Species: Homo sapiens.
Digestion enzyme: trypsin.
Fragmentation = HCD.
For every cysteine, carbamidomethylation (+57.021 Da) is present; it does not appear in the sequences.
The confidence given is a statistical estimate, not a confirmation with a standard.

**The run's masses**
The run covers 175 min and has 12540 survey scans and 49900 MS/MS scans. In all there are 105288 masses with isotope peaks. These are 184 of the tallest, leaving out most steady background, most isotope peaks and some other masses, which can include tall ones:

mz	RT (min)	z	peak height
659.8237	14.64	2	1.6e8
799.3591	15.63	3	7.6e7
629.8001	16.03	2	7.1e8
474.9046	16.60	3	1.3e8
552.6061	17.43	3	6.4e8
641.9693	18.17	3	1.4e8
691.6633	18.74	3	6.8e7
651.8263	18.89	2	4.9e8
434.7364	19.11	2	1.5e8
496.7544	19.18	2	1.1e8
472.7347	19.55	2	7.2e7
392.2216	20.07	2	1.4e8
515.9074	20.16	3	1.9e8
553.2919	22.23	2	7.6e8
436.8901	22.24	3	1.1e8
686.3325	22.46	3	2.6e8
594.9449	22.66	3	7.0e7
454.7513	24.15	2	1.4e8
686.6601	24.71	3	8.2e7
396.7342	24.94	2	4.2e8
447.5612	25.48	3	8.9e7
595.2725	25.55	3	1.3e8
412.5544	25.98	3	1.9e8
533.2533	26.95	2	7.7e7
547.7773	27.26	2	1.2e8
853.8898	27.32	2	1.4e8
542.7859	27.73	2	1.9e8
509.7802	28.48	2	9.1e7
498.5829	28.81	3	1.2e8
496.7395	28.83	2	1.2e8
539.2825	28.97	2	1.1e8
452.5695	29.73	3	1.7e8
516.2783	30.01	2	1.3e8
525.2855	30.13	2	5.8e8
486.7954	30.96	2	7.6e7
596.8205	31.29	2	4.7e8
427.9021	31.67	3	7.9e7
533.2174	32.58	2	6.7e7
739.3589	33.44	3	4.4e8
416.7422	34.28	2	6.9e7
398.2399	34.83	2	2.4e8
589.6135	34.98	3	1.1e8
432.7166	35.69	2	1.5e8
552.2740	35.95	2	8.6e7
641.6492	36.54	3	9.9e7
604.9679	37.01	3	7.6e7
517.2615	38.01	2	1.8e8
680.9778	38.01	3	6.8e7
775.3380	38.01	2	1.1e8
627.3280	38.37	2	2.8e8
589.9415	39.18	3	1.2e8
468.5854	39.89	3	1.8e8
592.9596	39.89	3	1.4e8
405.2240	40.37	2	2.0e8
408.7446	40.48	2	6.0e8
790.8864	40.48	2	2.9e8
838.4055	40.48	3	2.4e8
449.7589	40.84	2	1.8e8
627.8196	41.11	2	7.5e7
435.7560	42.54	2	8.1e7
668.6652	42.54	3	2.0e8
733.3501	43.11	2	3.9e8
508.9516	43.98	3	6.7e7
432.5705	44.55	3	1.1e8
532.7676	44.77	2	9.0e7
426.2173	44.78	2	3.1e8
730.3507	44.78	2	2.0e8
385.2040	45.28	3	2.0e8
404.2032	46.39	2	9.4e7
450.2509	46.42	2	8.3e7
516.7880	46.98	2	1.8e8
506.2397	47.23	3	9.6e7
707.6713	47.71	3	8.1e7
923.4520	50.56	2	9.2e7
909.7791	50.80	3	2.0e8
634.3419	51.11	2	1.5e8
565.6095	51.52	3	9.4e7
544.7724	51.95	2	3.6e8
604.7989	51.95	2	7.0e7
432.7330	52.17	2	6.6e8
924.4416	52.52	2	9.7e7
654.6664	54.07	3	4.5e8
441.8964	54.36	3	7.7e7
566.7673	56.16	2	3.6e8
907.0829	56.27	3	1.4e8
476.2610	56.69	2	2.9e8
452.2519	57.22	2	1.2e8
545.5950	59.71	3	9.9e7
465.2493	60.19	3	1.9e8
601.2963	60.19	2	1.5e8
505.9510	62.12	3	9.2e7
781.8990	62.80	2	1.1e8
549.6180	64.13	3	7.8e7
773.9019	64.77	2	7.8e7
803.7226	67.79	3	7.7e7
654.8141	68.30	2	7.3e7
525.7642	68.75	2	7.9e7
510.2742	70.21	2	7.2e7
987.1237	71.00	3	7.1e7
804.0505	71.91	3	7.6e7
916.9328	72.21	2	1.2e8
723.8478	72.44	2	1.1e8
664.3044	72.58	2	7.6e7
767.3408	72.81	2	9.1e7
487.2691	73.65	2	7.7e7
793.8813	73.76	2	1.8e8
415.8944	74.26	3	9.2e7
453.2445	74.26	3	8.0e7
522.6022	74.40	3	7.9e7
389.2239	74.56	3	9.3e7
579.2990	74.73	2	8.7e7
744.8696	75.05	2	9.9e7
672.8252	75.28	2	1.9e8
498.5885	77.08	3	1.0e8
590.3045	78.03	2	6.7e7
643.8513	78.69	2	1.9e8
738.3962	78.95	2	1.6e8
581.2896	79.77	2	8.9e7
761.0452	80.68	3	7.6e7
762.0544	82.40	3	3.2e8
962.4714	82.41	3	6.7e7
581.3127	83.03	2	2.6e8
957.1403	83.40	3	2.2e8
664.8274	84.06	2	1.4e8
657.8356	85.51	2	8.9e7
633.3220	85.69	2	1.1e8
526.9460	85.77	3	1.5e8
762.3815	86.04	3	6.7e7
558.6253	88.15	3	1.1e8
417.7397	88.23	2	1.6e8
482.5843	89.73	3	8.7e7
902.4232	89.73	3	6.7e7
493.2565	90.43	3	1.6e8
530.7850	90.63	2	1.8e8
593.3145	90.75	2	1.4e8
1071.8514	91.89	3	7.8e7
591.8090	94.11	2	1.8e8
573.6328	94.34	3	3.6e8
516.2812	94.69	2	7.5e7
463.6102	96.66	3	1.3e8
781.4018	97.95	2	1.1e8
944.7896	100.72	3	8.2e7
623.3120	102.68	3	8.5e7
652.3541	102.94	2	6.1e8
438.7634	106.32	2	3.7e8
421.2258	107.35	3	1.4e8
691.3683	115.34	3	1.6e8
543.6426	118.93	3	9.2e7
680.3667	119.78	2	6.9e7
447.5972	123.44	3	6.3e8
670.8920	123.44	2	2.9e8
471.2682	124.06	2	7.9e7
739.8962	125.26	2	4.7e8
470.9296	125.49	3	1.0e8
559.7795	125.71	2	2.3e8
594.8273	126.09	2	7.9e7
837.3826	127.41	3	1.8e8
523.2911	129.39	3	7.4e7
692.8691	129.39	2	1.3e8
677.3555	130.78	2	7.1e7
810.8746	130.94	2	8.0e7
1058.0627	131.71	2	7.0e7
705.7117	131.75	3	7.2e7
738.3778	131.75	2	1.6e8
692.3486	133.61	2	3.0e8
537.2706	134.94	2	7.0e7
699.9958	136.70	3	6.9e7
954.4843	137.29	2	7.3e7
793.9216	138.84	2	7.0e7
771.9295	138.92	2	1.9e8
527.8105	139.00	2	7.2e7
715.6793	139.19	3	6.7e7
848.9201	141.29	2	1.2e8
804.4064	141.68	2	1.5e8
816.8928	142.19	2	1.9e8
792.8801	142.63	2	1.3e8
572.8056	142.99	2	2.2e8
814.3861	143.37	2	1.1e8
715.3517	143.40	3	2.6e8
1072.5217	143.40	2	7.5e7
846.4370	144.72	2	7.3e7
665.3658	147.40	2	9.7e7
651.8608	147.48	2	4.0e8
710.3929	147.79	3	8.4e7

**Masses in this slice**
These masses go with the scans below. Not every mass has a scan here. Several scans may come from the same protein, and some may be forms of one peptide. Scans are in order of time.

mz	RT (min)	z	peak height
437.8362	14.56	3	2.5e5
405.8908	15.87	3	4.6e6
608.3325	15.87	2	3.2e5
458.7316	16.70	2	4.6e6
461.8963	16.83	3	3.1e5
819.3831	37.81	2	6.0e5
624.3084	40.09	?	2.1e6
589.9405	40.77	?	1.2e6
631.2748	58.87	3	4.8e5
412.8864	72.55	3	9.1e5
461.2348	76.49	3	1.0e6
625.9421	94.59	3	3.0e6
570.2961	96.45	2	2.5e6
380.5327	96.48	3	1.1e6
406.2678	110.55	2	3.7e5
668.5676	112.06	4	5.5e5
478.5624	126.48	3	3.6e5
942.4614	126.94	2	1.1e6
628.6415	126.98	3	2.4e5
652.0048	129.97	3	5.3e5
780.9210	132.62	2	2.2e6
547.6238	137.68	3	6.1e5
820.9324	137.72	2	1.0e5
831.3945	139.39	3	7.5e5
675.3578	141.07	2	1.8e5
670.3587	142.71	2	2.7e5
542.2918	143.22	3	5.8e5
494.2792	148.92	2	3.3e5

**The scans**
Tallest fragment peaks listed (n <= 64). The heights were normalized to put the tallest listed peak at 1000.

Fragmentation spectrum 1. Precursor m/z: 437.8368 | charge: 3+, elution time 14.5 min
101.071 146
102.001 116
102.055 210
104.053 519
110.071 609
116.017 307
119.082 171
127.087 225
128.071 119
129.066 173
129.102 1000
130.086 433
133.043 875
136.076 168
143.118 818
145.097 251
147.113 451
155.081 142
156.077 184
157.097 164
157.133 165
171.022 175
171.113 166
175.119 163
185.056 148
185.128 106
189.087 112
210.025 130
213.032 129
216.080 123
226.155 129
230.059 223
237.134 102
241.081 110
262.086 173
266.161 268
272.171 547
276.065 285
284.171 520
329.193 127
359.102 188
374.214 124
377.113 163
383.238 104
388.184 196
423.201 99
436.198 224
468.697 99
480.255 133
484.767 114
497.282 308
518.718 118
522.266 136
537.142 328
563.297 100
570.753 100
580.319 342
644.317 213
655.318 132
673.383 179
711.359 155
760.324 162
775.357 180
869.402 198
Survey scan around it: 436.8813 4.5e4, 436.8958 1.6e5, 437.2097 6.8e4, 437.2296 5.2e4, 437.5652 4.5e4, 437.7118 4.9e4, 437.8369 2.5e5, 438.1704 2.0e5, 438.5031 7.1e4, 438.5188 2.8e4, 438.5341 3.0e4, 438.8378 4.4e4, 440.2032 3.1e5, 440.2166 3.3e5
Interpretation: CDTCMM[+15.9949]NVHK (confidence 98%)
Protein: Protein kinase C beta type (PRKCB, P05771)
Fragment assignments:
M immonium: 104.053
H immonium: 110.071
y1-18: 129.102
y1-17: 130.086
a1: 133.043
y1: 147.113
y2-18: 266.161
b2: 276.065
y2: 284.171
b3-18: 359.102
b3: 377.113
y3: 383.238
y6^2: 388.184
y4-17: 480.255
y4: 497.282
y8^2: 518.718
b4: 537.142
y5-64: 580.319
y5: 644.317
y6-64: 711.359
y6: 775.357

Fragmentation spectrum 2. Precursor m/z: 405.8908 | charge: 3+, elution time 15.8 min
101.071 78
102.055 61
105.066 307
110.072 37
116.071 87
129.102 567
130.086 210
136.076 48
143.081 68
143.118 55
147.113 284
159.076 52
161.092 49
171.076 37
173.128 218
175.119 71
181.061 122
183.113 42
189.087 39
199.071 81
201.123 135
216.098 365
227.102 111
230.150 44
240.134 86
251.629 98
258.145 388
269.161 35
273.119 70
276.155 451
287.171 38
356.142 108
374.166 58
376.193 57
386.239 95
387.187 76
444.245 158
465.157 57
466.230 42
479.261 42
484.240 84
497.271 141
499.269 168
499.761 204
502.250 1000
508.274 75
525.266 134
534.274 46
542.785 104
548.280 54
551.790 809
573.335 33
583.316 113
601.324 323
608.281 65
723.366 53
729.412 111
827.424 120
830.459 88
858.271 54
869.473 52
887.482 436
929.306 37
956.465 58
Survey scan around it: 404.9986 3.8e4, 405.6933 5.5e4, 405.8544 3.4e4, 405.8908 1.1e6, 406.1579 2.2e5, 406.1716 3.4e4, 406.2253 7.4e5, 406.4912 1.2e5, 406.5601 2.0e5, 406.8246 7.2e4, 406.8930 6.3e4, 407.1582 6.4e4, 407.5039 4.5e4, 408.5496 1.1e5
Interpretation: ISQGTKVPEEK (confidence 99%)
Protein: Protein kinase C beta type (PRKCB, P05771)
Fragment assignments:
Q immonium: 101.071
E immonium: 102.055
y1-18: 129.102
y1-17: 130.086
y1: 147.113
GT internal: 159.076
a2: 173.128
b2-18: 183.113
b2: 201.123
SQ internal: 216.098
PE internal: 227.102
TK internal: 230.150
y4^2: 251.629
y2-18: 258.145
GTK-18 internal: 269.161
SQG internal: 273.119
y2: 276.155
GTK internal: 287.171
PEE internal: 356.142
SQGT internal: 374.166
GTKV internal: 386.239
y3-18: 387.187
y8^2: 444.245
y4-18: 484.240
y9-18^2: 499.269
y9-17^2: 499.761
y4: 502.250
y9^2: 508.274
y10-18^2: 542.785
y10^2: 551.790
y5: 601.324
y6: 729.412
y7: 830.459
y8-18: 869.473
y8: 887.482

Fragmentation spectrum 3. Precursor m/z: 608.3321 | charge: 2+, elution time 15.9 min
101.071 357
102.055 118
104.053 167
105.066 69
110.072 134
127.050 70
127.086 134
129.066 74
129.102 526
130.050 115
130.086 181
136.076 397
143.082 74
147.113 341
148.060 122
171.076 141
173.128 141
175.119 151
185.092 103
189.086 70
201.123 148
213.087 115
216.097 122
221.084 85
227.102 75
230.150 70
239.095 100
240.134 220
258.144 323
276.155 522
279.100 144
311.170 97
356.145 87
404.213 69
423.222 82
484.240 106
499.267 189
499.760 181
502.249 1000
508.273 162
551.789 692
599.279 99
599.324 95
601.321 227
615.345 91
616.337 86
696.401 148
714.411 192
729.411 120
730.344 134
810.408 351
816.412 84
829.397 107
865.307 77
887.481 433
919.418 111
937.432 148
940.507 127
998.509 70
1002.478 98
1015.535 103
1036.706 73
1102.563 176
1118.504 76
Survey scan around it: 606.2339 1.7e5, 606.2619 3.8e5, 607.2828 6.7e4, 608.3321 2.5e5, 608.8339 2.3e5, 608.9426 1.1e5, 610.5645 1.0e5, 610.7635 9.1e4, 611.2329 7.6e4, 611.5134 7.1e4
Same neutral mass as scan 2, at another charge and at about the same time. The peaks in common include scan 2's y1, y2, y4, y5, y6, y8, y9^2 and y10^2.
Interpretation: ISQGTKVPEEK (confidence 99%)
Protein: Protein kinase C beta type (PRKCB, P05771)
Fragment assignments:
Q immonium: 101.071
E immonium: 102.055
y1-18: 129.102
y1-17: 130.086
y1: 147.113
a2: 173.128
b2: 201.123
SQ internal: 216.097
PE internal: 227.102
TK internal: 230.150
y2-18: 258.144
y2: 276.155
b3-18: 311.170
PEE internal: 356.145
y4-18: 484.240
y9-18^2: 499.267
y9-17^2: 499.760
y4: 502.249
y9^2: 508.273
y10^2: 551.789
p-18^2: 599.324
y5: 601.321
b6: 615.345
b7-18: 696.401
b7: 714.411
y6: 729.411
y8: 887.481
b9: 940.507
y9-17: 998.509
y9: 1015.535
y10: 1102.563

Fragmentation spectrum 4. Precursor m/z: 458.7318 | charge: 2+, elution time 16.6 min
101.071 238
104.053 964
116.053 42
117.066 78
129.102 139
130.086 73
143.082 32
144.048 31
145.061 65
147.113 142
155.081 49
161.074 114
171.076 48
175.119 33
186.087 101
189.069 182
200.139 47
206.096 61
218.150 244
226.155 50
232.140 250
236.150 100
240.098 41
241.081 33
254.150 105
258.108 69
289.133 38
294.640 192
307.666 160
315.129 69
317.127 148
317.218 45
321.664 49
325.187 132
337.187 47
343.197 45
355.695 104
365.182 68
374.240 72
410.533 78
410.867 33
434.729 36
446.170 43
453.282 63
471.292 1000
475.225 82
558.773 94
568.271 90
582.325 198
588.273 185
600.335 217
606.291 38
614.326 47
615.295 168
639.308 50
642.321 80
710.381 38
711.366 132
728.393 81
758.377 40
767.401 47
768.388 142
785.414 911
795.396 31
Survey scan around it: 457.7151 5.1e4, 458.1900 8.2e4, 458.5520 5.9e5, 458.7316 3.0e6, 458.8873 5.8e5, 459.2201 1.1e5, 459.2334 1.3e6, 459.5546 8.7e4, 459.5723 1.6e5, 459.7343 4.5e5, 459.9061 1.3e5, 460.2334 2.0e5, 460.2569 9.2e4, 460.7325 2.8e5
Interpretation: MGQEPGVAK (confidence 99%)
Protein: Claudin-11 (CLDN11, O75508)
Fragment assignments:
Q immonium: 101.071
M immonium: 104.053
y1-18: 129.102
y1-17: 130.086
y1: 147.113
PG internal: 155.081
a2: 161.074
GQ internal: 186.087
b2: 189.069
y2-18: 200.139
y2: 218.150
y5^2: 236.150
QE-18 internal: 240.098
PGV internal: 254.150
QE internal: 258.108
a3: 289.133
GQE internal: 315.129
b3: 317.127
y3: 317.218
PGVA internal: 325.187
y7-18^2: 355.695
y4: 374.240
b4: 446.170
y5: 471.292
y6-18: 582.325
y6: 600.335
y7-18: 710.381
y7-17: 711.366
y7: 728.393
y8-18: 767.401
y8-17: 768.388
y8: 785.414

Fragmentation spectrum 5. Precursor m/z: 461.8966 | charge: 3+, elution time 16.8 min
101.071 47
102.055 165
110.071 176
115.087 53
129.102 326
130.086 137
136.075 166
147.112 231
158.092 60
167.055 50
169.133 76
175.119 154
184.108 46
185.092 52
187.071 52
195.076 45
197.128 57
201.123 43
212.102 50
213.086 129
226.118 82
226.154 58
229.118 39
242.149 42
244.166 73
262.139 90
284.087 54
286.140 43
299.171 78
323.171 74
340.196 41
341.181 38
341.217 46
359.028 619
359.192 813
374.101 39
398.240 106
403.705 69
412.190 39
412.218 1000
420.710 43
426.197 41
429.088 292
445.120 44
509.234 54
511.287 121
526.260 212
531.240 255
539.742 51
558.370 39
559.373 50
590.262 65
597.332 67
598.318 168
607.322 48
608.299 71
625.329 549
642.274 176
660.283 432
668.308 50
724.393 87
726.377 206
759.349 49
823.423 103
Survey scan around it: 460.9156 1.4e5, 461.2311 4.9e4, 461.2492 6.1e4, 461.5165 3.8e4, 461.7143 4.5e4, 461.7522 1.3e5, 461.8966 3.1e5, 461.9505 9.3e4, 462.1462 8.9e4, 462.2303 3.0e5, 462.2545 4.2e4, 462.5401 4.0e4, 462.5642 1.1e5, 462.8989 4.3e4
Interpretation: NPKGEVVEGDPDK (confidence 99%)
Protein: Mitochondrial import inner membrane translocase subunit TIM44 (TIMM44, O43615)
Fragment assignments:
E immonium: 102.055
y1-18: 129.102
y1-17: 130.086
y1: 147.112
a2: 184.108
DP-28 internal: 185.092
GE internal: 187.071
b2-17: 195.076
EV-28 internal: 201.123
b2: 212.102
DP internal: 213.086
PK internal: 226.154
EV internal: 229.118
y2: 262.139
GEV internal: 286.140
b3-17: 323.171
b3: 340.196
y3-18: 341.181
y3: 359.192
PKGE internal: 412.218
y8-18^2: 420.710
b5-17: 509.234
PKGEV internal: 511.287
b5: 526.260
y5: 531.240
a6: 597.332
b6-18: 607.322
b6-17: 608.299
b6: 625.329
y6-18: 642.274
y6: 660.283
b7: 724.393
y7: 759.349

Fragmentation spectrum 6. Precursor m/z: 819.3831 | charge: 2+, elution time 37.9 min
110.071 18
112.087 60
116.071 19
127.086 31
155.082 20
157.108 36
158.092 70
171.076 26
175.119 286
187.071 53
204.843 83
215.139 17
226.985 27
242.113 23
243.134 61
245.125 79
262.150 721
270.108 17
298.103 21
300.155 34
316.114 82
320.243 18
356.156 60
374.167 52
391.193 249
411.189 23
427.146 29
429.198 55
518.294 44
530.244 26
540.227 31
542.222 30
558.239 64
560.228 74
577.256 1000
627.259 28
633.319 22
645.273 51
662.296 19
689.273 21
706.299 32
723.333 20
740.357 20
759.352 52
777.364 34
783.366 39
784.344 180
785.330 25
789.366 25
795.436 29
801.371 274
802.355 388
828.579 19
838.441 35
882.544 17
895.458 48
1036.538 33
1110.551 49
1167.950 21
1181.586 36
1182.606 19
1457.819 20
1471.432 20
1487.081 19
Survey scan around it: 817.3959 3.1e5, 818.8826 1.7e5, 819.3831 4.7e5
Interpretation: unidentified

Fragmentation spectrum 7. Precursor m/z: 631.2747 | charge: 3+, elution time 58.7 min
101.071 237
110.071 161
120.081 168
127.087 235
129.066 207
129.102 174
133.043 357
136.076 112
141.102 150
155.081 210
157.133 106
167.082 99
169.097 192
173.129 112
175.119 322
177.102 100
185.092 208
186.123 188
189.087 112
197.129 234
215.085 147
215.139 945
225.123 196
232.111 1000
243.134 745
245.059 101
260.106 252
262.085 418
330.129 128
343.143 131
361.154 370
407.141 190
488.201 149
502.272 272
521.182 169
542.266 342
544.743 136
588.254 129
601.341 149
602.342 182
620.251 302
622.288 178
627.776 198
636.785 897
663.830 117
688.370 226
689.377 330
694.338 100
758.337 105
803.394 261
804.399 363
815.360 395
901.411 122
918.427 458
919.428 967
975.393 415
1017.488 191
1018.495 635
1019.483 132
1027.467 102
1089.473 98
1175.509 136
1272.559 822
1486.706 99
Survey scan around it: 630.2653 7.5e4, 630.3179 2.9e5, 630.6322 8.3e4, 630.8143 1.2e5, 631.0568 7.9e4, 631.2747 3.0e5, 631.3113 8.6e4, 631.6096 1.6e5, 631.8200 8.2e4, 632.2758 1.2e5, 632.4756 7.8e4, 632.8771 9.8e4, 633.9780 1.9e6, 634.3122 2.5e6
Interpretation: CVM[+15.9949]NVPSLCGTDHTER (confidence 99%)
Protein: Protein kinase C beta type (PRKCB, P05771)
Fragment assignments:
H immonium: 110.071
a1: 133.043
y1: 175.119
a2: 232.111
b2: 260.106
b3-64: 343.143
VM[+15.9949]N internal: 361.154
b3: 407.141
y8^2: 488.201
b4: 521.182
y4: 542.266
y9^2: 544.743
y10^2: 588.254
b5: 620.251
y11-18^2: 627.776
y11^2: 636.785
y6: 758.337
y7: 815.360
y8: 975.393
y10: 1175.509
y11: 1272.559

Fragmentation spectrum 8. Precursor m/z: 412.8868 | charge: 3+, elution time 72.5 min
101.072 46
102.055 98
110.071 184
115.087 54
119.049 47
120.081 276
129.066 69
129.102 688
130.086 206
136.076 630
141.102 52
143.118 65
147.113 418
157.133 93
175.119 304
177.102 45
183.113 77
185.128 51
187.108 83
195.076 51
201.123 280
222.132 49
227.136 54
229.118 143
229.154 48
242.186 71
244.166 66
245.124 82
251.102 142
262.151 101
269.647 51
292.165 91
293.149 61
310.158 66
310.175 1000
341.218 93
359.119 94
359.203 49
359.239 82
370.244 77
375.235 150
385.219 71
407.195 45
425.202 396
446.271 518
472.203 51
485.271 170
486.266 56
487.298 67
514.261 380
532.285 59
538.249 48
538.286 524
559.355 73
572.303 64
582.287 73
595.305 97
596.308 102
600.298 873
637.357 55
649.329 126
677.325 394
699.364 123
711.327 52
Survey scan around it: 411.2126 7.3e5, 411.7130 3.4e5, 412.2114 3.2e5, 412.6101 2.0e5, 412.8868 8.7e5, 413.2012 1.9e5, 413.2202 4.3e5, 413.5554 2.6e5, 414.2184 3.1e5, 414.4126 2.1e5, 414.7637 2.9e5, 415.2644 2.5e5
Interpretation: KLGADDVIDYK (confidence 99%)
Protein: NAD(P)H oxidoreductase RTN4IP1, mitochondrial (RTN4IP1, Q8WWV3)
Fragment assignments:
GA-28 internal: 101.072
GA internal: 129.066
y1-18: 129.102
y1-17: 130.086
Y immonium: 136.076
b3-18^2: 141.102
y1: 147.113
ID-28 internal: 201.123
ID internal: 229.118
b2: 242.186
y4^2: 269.647
y2-18: 292.165
y2-17: 293.149
y2: 310.175
GADD internal: 359.119
b4: 370.244
y3-18: 407.195
y3: 425.202
b5: 485.271
y4: 538.286
a6: 572.303
b6-18: 582.287
b6: 600.298
y5: 637.357
b7: 699.364

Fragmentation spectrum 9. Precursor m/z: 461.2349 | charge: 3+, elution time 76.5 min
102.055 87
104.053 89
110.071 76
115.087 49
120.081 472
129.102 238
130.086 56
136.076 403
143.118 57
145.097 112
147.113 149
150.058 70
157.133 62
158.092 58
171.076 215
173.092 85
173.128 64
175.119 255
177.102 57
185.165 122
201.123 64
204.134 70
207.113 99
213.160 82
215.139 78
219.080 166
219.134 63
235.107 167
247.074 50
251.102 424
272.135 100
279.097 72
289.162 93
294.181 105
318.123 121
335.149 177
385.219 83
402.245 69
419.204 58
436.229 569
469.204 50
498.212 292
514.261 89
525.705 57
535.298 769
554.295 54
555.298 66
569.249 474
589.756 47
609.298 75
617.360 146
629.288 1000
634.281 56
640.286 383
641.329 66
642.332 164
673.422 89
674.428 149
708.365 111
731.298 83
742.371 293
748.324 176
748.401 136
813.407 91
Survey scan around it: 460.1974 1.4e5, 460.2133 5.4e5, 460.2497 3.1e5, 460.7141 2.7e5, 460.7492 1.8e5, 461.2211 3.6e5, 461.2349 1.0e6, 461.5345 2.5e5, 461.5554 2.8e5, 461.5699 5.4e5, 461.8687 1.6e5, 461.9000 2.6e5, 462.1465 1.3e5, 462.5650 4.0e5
Interpretation: DFKENNVVFNR (confidence 99%)
Protein: Mitochondrial import inner membrane translocase subunit TIM44 (TIMM44, O43615)
Fragment assignments:
E immonium: 102.055
F immonium: 120.081
y1-17: 158.092
y1: 175.119
a2: 235.107
y2-17: 272.135
y2: 289.162
y3-17: 419.204
y3: 436.229
y4: 535.298
b5: 634.281
b6-17: 731.298
b6: 748.324
Looks chimeric with: RLDEDLAAYCR, charge 3, m/z 461.22; its peaks: y2 335.149, b3 385.219, y3 498.212, b4 514.261, y4 569.249, b5 629.288, y5 640.286, b6 742.371, b7 813.407

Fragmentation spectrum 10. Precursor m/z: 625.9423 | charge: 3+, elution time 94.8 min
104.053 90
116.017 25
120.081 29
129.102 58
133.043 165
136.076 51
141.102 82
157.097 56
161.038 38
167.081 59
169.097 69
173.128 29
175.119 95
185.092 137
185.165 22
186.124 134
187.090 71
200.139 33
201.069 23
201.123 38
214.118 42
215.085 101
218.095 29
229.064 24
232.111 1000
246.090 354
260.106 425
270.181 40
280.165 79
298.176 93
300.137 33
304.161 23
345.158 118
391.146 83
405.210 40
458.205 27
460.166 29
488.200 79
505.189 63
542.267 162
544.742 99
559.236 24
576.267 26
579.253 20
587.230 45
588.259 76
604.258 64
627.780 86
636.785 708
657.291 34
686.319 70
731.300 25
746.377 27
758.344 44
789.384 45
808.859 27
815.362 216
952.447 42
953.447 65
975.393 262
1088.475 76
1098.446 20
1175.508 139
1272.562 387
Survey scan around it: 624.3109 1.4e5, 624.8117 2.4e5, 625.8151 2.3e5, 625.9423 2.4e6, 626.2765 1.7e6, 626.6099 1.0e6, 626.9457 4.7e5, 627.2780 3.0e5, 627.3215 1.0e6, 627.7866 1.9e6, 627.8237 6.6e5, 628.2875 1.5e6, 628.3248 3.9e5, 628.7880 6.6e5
Against scan 7, this peptide measures about 16.00 Da lighter. The peaks in common include scan 7's y7, y8, y8^2, y9^2, y10, y10^2, y11 and y11^2. Moved by the same mass: scan 7's b3 to 391.146, b4 to 505.189, b5 to 604.258.
Interpretation: CVMNVPSLCGTDHTER (confidence 99%)
Protein: Protein kinase C beta type (PRKCB, P05771)
Fragment assignments:
M immonium: 104.053
a1: 133.043
PS-28 internal: 157.097
PS-18 internal: 167.081
SL-28 internal: 173.128
y1: 175.119
PS internal: 185.092
NV-28 internal: 186.124
SL internal: 201.123
NV internal: 214.118
MN-28 internal: 218.095
a2: 232.111
MN internal: 246.090
b2: 260.106
PSL-18 internal: 280.165
PSL internal: 298.176
y2: 304.161
VMN internal: 345.158
b3: 391.146
y3: 405.210
PSLC internal: 458.205
y8^2: 488.200
b4: 505.189
y4: 542.267
y9^2: 544.742
a5: 576.267
y10-18^2: 579.253
b5-17: 587.230
y10^2: 588.259
b5: 604.258
y11-18^2: 627.780
y11^2: 636.785
y5: 657.291
y12^2: 686.319
y6: 758.344
y14^2: 808.859
y7: 815.362
y8: 975.393
y9: 1088.475
y10: 1175.508
y11: 1272.562

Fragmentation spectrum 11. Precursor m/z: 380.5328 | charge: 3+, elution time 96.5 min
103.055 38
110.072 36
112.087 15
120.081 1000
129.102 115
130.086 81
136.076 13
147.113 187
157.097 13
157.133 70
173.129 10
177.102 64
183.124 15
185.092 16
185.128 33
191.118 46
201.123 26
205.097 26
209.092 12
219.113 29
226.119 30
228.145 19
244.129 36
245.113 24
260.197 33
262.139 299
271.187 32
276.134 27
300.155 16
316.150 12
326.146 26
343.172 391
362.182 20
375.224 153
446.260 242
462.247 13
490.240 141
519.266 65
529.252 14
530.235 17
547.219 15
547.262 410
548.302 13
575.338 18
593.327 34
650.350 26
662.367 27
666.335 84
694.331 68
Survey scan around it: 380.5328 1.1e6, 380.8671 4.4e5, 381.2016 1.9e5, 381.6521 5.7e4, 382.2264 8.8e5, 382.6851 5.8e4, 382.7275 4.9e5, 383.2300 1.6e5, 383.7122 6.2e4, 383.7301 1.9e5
Interpretation: RADFGFAIDK (confidence 99%)
Protein: Sarcosine dehydrogenase, mitochondrial (SARDH, Q9UL12)
Fragment assignments:
R-17 immonium: 112.087
F immonium: 120.081
y1-18: 129.102
y1-17: 130.086
y1: 147.113
AI-28 internal: 157.133
FG-28 internal: 177.102
AI internal: 185.128
FA-28 internal: 191.118
FG internal: 205.097
FA internal: 219.113
b2: 228.145
y2-18: 244.129
y2-17: 245.113
y2: 262.139
GFA internal: 276.134
AID internal: 300.155
b3-17: 326.146
b3: 343.172
y3: 375.224
y4: 446.260
a4: 462.247
b4: 490.240
a5: 519.266
b5-18: 529.252
b5-17: 530.235
b5: 547.262
y5: 593.327
y6: 650.350
a6: 666.335
b6: 694.331

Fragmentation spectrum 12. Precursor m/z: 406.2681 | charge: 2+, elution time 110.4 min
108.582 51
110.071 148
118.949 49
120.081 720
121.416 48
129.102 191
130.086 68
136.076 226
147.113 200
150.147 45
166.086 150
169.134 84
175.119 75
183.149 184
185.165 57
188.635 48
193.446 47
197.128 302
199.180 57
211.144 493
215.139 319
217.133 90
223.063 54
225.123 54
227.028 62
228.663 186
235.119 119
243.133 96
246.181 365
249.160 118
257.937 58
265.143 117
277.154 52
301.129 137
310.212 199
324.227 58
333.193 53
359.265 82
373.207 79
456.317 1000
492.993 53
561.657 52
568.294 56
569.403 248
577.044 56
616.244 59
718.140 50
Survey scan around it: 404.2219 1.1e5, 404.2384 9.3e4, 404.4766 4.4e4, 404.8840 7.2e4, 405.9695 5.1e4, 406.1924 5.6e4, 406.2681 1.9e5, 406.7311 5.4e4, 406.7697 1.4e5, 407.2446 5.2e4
Interpretation: EILPLVK (confidence 99%)
Protein: Serine/threonine-protein phosphatase 4 regulatory subunit 4 (PPP4R4, Q6NUP7)
Fragment assignments:
y1-18: 129.102
y1-17: 130.086
y1: 147.113
a2: 215.139
b2-18: 225.123
y4^2: 228.663
b2: 243.133
y2: 246.181
PLV internal: 310.212
ILP internal: 324.227
y3: 359.265
y4: 456.317
y5: 569.403

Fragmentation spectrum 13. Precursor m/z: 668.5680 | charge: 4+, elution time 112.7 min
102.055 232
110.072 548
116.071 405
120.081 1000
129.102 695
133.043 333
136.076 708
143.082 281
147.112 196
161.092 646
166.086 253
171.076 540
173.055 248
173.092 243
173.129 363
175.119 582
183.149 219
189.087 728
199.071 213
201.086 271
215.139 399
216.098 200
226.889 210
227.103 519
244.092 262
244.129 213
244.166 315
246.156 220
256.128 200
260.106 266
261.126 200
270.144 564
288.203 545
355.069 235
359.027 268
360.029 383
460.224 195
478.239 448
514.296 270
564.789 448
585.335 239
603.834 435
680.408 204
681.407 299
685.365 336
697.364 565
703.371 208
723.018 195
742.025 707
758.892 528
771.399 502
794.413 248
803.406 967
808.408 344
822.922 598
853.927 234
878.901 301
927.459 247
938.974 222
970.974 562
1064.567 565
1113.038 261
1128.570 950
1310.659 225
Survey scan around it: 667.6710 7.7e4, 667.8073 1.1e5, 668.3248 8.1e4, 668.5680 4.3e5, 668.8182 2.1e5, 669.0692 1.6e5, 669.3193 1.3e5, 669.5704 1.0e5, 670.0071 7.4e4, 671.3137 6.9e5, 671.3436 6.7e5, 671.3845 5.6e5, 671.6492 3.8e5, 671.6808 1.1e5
Interpretation: STVCGPESFTPDHKPLM[+15.9949]GEAPELR (confidence 99%)
Protein: Sarcosine dehydrogenase, mitochondrial (SARDH, Q9UL12)
Fragment assignments:
E immonium: 102.055
H immonium: 110.072
F immonium: 120.081
C(cam) immonium: 133.043
a2: 161.092
b2-18: 171.076
EA-28 internal: 173.092
y1: 175.119
b2: 189.087
EA internal: 201.086
PE internal: 227.103
VC internal: 260.106
LM[+15.9949] internal: 261.126
b3-18: 270.144
y2: 288.203
PDHK internal: 478.239
y4: 514.296
y10^2: 564.789
y5: 585.335
y12^2: 697.364
y19^3: 723.018
y20^3: 742.025
y7: 771.399
y14^2: 803.406
y15^2: 853.927
y16^2: 927.459
y17-64^2: 938.974
y17^2: 970.974
y10-64: 1064.567
y10: 1128.570

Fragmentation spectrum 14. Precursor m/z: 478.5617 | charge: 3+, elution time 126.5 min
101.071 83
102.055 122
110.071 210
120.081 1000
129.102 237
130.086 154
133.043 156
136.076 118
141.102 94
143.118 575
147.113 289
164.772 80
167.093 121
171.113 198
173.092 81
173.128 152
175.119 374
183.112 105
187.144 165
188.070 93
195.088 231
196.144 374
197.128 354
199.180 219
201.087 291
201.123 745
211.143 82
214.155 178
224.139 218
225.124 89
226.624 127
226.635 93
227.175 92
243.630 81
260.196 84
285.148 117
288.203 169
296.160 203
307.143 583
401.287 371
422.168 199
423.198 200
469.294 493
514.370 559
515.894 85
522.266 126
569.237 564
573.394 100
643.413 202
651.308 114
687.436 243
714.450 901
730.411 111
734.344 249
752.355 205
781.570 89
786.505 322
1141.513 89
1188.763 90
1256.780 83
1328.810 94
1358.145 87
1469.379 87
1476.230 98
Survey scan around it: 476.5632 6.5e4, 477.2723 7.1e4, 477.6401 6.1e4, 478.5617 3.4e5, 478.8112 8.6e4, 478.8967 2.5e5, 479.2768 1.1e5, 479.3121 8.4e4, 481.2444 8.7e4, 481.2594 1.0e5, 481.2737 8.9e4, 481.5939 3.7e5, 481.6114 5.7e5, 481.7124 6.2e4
Interpretation: DLGHVETIFDCK (confidence 99%)
Protein: WD repeat-containing protein 17 (WDR17, Q8IZU2)
Fragment assignments:
E immonium: 102.055
H immonium: 110.071
F immonium: 120.081
y1-18: 129.102
y1-17: 130.086
C(cam) immonium: 133.043
y1: 147.113
a2: 201.123
y2: 307.143
y3: 422.168
b4: 423.198
b5: 522.266
y4: 569.237
b6: 651.308
b7-18: 734.344
b7: 752.355

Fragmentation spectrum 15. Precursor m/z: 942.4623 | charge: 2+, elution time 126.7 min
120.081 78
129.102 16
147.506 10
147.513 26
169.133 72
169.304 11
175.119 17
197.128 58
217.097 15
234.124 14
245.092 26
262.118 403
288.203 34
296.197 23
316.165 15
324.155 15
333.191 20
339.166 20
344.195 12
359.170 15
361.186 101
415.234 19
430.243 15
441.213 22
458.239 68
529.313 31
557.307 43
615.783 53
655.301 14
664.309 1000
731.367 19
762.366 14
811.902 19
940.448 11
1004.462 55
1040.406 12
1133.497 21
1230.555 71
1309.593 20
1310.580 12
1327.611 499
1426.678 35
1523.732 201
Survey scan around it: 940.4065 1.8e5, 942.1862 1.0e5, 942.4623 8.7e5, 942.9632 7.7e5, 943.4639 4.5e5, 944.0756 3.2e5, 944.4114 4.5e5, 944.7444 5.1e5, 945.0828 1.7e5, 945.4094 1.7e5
Interpretation: FNVPVPPEGSEANEELR (confidence 99%)
Protein: Protein kinase C beta type (PRKCB, P05771)
Fragment assignments:
F immonium: 120.081
VP-28 internal: 169.133
y1: 175.119
VP internal: 197.128
a2: 234.124
b2-17: 245.092
b2: 262.118
y2: 288.203
VPV internal: 296.197
PPE internal: 324.155
a3: 333.191
b3: 361.186
a4: 430.243
b4-17: 441.213
b4: 458.239
a5: 529.313
b5: 557.307
y11^2: 615.783
y12-18^2: 655.301
y12^2: 664.309
y6: 731.367
y14^2: 762.366
y15^2: 811.902
y9: 1004.462
y10: 1133.497
y11: 1230.555
y12-18: 1309.593
y12-17: 1310.580
y12: 1327.611
y13: 1426.678
y14: 1523.732

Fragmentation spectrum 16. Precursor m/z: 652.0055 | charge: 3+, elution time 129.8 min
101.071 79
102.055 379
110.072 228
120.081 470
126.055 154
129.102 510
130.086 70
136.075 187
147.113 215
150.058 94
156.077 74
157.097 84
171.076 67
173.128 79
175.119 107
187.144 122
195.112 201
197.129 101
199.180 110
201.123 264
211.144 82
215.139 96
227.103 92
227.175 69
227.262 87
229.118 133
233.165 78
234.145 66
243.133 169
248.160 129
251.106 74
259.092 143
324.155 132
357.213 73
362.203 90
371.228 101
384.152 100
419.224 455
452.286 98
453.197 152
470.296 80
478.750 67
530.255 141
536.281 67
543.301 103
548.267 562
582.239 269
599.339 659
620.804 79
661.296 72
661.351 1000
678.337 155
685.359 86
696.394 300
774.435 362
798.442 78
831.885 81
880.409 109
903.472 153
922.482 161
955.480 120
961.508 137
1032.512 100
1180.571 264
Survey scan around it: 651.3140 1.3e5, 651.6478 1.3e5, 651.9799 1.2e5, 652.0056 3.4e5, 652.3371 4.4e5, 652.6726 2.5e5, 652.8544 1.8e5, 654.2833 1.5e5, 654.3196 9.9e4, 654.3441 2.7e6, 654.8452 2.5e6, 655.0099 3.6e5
Interpretation: DLKLEPPEEEIIEGNTK (confidence 99%)
Protein: N-terminal EF-hand calcium-binding protein 1 (NECAB1, Q8N987)
Fragment assignments:
E immonium: 102.055
y1-18: 129.102
y1-17: 130.086
y1: 147.113
PP internal: 195.112
II-28 internal: 199.180
a2: 201.123
LE-28 internal: 215.139
EP internal: 227.103
II internal: 227.175
b2: 229.118
LE internal: 243.133
y2: 248.160
EE internal: 259.092
EPP internal: 324.155
b3: 357.213
y3: 362.203
KLE internal: 371.228
y4: 419.224
b4-18: 452.286
EPPE internal: 453.197
b4: 470.296
y5-18: 530.255
y5: 548.267
PPEEE internal: 582.239
b5: 599.339
y11-18^2: 620.804
y6: 661.351
y12^2: 678.337
b6: 696.394
y7: 774.435
y8: 903.472
b8: 922.482
y9: 1032.512
b10: 1180.571

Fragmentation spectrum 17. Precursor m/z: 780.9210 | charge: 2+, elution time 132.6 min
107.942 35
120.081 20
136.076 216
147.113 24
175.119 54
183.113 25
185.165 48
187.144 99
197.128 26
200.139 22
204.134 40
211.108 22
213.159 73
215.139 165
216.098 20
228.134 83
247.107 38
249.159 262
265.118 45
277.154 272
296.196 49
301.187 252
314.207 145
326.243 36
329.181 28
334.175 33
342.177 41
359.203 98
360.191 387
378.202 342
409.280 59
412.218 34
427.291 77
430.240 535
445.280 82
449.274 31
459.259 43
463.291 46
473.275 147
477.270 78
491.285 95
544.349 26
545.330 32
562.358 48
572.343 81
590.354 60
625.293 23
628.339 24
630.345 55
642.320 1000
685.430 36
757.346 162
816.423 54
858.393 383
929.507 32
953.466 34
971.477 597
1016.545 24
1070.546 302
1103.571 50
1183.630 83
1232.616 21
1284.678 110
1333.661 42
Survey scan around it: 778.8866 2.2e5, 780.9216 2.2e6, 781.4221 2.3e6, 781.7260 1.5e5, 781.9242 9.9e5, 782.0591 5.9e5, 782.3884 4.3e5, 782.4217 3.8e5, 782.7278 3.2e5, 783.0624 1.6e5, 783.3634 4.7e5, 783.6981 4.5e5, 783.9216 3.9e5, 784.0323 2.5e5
Interpretation: LYTLVLTDPDAPSR (confidence 90%)
Protein: Phosphatidylethanolamine-binding protein 1 (PEBP1, P30086)
Fragment assignments:
Y immonium: 136.076
y1: 175.119
LV-28 internal: 185.165
TL-28 internal: 187.144
TL-18 internal: 197.128
LV internal: 213.159
TL internal: 215.139
YT-18 internal: 247.107
a2: 249.159
YT internal: 265.118
b2: 277.154
TLV-18 internal: 296.196
TLV internal: 314.207
LVL internal: 326.243
y3-17: 342.177
y3: 359.203
b3-18: 360.191
b3: 378.202
TLVL internal: 427.291
y4: 430.240
a4: 463.291
b4-18: 473.275
YTLV internal: 477.270
b4: 491.285
a5: 562.358
b5-18: 572.343
b5: 590.354
y6-17: 625.293
y6: 642.320
b6-18: 685.430
y7: 757.346
y8: 858.393
y9-18: 953.466
y9: 971.477
y10: 1070.546
y11: 1183.630
y12: 1284.678

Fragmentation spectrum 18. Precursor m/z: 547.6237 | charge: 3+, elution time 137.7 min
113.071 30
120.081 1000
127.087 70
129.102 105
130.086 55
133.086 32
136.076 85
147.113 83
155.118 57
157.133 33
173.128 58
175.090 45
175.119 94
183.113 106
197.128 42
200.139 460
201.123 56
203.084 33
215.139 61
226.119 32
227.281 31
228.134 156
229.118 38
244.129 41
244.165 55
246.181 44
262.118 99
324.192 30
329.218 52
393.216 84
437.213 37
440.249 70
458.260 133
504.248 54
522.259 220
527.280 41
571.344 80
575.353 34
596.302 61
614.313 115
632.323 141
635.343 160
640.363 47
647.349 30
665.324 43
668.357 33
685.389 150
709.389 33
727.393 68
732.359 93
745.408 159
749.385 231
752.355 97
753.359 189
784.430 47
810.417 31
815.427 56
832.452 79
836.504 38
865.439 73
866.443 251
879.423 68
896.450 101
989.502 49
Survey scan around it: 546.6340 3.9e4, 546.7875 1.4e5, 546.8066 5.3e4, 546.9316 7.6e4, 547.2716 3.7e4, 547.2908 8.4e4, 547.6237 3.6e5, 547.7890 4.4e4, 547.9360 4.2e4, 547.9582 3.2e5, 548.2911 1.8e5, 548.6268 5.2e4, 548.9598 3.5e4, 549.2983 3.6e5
Interpretation: DKTLSSIFNIEM[+15.9949]VK (confidence 99%)
Protein: ATP synthase mitochondrial F1 complex assembly factor 1 (ATPAF1, Q5TC12)
Fragment assignments:
F immonium: 120.081
y1-18: 129.102
y1-17: 130.086
y1: 147.113
LS-28 internal: 173.128
LS-18 internal: 183.113
TL-18 internal: 197.128
NI-28 internal: 200.139
LS internal: 201.123
TL internal: 215.139
b2-18: 226.119
NI internal: 228.134
b2: 244.129
y2: 246.181
FN internal: 262.118
y3-64: 329.218
y3: 393.216
b4-18: 440.249
b4: 458.260
y4-18: 504.248
y4: 522.259
b5-18: 527.280
y5-64: 571.344
b6-18: 614.313
b6: 632.323
y5: 635.343
y6-64: 685.389
b7-18: 727.393
y6-17: 732.359
b7: 745.408
y6: 749.385
y7-64: 832.452
y7-17: 879.423
y7: 896.450

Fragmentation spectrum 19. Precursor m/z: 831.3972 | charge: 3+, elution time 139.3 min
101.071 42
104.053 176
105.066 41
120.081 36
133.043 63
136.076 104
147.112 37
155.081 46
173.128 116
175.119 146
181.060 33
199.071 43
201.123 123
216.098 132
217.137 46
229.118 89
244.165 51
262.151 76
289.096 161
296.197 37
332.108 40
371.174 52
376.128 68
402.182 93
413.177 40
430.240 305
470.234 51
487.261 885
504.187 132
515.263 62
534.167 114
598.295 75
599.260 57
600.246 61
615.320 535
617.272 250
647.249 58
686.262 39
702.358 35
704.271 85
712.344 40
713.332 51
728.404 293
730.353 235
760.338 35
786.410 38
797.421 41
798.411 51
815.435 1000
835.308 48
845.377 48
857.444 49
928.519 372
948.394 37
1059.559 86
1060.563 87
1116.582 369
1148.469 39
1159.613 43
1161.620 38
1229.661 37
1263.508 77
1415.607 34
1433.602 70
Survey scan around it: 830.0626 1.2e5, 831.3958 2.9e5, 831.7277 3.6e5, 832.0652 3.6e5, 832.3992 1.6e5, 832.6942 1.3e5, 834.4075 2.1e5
Interpretation: SQCQLIDSSEDLGMISIQGPASR (confidence 99%)
Protein: Sarcosine dehydrogenase, mitochondrial (SARDH, Q9UL12)
Fragment assignments:
Q immonium: 101.071
M immonium: 104.053
C(cam) immonium: 133.043
GP internal: 155.081
IS-28 internal: 173.128
y1: 175.119
b2-17: 199.071
IS internal: 201.123
b2: 216.098
ID internal: 229.118
y2: 262.151
QC internal: 289.096
SED internal: 332.108
b3: 376.128
CQL internal: 402.182
y4: 430.240
y5-17: 470.234
y5: 487.261
b4: 504.187
CQLI internal: 515.263
y6-17: 598.295
b5-18: 599.260
b5-17: 600.246
y6: 615.320
b5: 617.272
a6: 702.358
b6-18: 712.344
b6-17: 713.332
y7: 728.404
b6: 730.353
y8-18: 797.421
y8-17: 798.411
y8: 815.435
b7: 845.377
y9: 928.519
y10: 1059.559
y10 M+1: 1060.563
y11: 1116.582
y12: 1229.661
b11: 1263.508
b13-18: 1415.607

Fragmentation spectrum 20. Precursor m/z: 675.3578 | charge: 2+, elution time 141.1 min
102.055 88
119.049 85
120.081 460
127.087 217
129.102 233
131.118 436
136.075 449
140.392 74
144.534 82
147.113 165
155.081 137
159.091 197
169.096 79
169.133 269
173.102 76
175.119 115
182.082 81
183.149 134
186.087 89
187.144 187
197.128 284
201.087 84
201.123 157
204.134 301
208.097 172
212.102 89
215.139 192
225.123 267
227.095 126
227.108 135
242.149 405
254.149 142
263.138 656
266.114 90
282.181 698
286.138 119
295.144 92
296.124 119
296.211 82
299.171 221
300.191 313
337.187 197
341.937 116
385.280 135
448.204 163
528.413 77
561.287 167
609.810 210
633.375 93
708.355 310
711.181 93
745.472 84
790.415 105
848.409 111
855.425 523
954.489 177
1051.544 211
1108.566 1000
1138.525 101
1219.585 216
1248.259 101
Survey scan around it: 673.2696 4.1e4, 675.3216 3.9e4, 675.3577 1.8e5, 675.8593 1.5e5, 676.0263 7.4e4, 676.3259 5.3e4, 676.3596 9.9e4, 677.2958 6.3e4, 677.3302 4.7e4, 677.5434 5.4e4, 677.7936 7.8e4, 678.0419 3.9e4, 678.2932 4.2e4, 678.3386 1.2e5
Interpretation: IQGPVFFLEDGK (confidence 99%)
Protein: WD repeat-containing protein 17 (WDR17, Q8IZU2)
Fragment assignments:
E immonium: 102.055
F immonium: 120.081
y1-18: 129.102
y1: 147.113
y2: 204.134
b2-17: 225.123
b2: 242.149
GPV internal: 254.149
b3: 299.171
y4: 448.204
y5: 561.287
y11-18^2: 609.810
y6: 708.355
y7: 855.425
y8: 954.489
y9: 1051.544
y10: 1108.566

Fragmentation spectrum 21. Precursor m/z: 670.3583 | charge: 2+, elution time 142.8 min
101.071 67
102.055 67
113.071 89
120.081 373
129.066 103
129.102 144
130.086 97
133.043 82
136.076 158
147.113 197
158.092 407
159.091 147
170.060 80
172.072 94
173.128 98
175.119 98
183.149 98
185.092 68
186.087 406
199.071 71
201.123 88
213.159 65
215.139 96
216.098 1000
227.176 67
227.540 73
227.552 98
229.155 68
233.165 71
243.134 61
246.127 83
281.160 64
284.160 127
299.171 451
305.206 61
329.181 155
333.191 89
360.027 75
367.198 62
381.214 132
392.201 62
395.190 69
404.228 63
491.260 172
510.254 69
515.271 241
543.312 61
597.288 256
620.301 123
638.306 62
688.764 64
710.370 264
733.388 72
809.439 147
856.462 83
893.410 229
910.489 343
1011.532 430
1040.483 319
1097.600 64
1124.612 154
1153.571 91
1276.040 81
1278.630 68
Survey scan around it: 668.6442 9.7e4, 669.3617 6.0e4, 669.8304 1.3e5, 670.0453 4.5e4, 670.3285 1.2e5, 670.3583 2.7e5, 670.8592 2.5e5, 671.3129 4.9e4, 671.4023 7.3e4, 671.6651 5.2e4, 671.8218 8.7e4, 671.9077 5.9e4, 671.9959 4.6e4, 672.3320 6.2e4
Interpretation: TNLTTVLSEFSK (confidence 99%)
Protein: FERM and PDZ domain-containing protein 3 (FRMPD3, Q5JV73)
Fragment assignments:
E immonium: 102.055
F immonium: 120.081
y1-18: 129.102
y1-17: 130.086
y1: 147.113
b2-17: 199.071
b2: 216.098
b3: 329.181
y3: 381.214
y4: 510.254
y5: 597.288
y6: 710.370
y7: 809.439
y8: 910.489
y9: 1011.532
y10: 1124.612
Looks chimeric with: NALFCLESAWK, charge 2, m/z 669.83; its peaks: b2 186.087, b3 299.171, y2 333.191, y3 404.228, y4 491.260, y5 620.301, y6 733.388, y8 1040.483, y9 1153.571

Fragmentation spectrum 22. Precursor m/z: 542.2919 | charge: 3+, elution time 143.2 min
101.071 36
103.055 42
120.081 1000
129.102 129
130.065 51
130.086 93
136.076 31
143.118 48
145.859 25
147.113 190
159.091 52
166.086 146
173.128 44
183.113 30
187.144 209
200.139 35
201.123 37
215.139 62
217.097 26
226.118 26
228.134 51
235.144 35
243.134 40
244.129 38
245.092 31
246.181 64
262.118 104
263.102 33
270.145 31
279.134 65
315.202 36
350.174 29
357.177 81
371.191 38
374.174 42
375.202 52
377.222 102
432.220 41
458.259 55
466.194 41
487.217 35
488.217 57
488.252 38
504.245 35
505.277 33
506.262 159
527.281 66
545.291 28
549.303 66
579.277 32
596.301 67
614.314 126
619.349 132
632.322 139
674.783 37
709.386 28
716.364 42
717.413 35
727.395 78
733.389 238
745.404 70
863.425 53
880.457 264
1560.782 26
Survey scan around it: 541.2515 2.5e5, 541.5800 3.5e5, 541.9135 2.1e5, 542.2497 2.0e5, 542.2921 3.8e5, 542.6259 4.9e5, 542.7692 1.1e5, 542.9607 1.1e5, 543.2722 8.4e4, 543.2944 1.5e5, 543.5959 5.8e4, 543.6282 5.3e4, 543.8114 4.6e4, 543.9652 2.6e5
Relative to scan 18, the neutral mass is about 16.00 Da lighter. The peaks in common include scan 18's b2, b4, b6, b7, y1 and y2. Moved by the same mass: that scan's y3 to 377.222, y4 to 506.262, y5 to 619.349, y6 to 733.389, y7 to 880.457.
Interpretation: DKTLSSIFNIEMVK (confidence 99%)
Protein: ATP synthase mitochondrial F1 complex assembly factor 1 (ATPAF1, Q5TC12)
Fragment assignments:
F immonium: 120.081
y1-18: 129.102
y1-17: 130.086
y1: 147.113
LS-28 internal: 173.128
LS-18 internal: 183.113
TL-28 internal: 187.144
NI-28 internal: 200.139
LS internal: 201.123
TL internal: 215.139
b2-18: 226.118
NI internal: 228.134
IE internal: 243.134
b2: 244.129
y2: 246.181
FN internal: 262.118
NIE internal: 357.177
IEM internal: 374.174
IFN internal: 375.202
y3: 377.222
y7-17^2: 432.220
b4: 458.259
NIEM internal: 488.217
y4-18: 488.252
FNIE internal: 504.245
y4: 506.262
b5-18: 527.281
b5: 545.291
b6-18: 614.314
y5: 619.349
b6: 632.322
y6-17: 716.364
a7: 717.413
b7-18: 727.395
y6: 733.389
b7: 745.404
y7-17: 863.425
y7: 880.457

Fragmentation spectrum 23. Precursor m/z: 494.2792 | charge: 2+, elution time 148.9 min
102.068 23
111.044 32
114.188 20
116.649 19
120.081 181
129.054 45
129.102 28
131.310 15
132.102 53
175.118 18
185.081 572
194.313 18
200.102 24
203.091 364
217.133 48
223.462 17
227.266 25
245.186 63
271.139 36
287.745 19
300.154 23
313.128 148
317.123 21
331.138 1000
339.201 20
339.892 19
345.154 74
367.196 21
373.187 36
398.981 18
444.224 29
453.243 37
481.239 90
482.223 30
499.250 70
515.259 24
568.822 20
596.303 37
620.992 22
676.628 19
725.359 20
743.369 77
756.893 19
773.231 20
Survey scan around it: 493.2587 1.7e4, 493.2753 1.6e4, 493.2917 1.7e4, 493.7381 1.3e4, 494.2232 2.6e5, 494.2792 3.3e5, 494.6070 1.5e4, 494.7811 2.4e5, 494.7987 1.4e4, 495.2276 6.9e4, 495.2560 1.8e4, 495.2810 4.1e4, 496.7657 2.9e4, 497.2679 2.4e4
Interpretation: QAALDPFIL (confidence 99%)
Protein: Receptor-type tyrosine-protein phosphatase zeta (PTPRZ1, P23471)
Fragment assignments:
F immonium: 120.081
y1: 132.102
b2: 200.102
y2: 245.186
b3: 271.139
b4-17: 367.196
b5-18: 481.239
b5-17: 482.223
b5: 499.250
b6: 596.303
b7-18: 725.359
b7: 743.369

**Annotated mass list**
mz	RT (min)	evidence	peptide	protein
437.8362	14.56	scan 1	CDTCMM[+15.9949]NVHK	PRKCB
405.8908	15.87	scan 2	ISQGTKVPEEK	PRKCB
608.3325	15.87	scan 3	ISQGTKVPEEK	PRKCB
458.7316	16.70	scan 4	MGQEPGVAK	CLDN11
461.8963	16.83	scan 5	NPKGEVVEGDPDK	TIMM44
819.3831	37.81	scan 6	unknown	-
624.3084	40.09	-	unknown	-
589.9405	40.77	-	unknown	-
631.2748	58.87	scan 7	CVM[+15.9949]NVPSLCGTDHTER	PRKCB
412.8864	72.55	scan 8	KLGADDVIDYK	RTN4IP1
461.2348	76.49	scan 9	DFKENNVVFNR	TIMM44
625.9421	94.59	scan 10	CVMNVPSLCGTDHTER	PRKCB
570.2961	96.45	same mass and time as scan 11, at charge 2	RADFGFAIDK	SARDH
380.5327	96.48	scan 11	RADFGFAIDK	SARDH
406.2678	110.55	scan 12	EILPLVK	PPP4R4
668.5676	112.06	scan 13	STVCGPESFTPDHKPLM[+15.9949]GEAPELR	SARDH
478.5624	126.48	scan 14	DLGHVETIFDCK	WDR17
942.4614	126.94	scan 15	FNVPVPPEGSEANEELR	PRKCB
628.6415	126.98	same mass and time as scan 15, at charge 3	FNVPVPPEGSEANEELR	PRKCB
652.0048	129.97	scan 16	DLKLEPPEEEIIEGNTK	NECAB1
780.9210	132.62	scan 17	LYTLVLTDPDAPSR	PEBP1
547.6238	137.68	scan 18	DKTLSSIFNIEM[+15.9949]VK	ATPAF1
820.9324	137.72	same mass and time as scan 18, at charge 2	DKTLSSIFNIEM[+15.9949]VK	ATPAF1
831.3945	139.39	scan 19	SQCQLIDSSEDLGMISIQGPASR	SARDH
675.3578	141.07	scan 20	IQGPVFFLEDGK	WDR17
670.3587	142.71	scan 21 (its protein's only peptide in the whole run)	TNLTTVLSEFSK	FRMPD3 (rests on one peptide)
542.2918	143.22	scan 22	DKTLSSIFNIEMVK	ATPAF1
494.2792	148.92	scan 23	QAALDPFIL	PTPRZ1

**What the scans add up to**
- Scans 1, 2, 3, 7, 10 and 15: 4 peptides of Protein kinase C beta type (PRKCB, P05771). These scans cover residues 132-141, 143-158, 286-302 and 310-320 of its 671 residues.
- Scans 5 and 9: 2 peptides of Mitochondrial import inner membrane translocase subunit TIM44 (TIMM44, O43615). These scans cover residues 247-257 and 403-415 of its 452 residues.
- Scans 11, 13 and 19: 3 peptides of Sarcosine dehydrogenase, mitochondrial (SARDH, Q9UL12). These scans cover residues 378-401, 669-691 and 854-863 of its 918 residues.
- Scans 14 and 20: 2 peptides of WD repeat-containing protein 17 (WDR17, Q8IZU2). These scans cover residues 389-400 and 1282-1293 of its 1322 residues.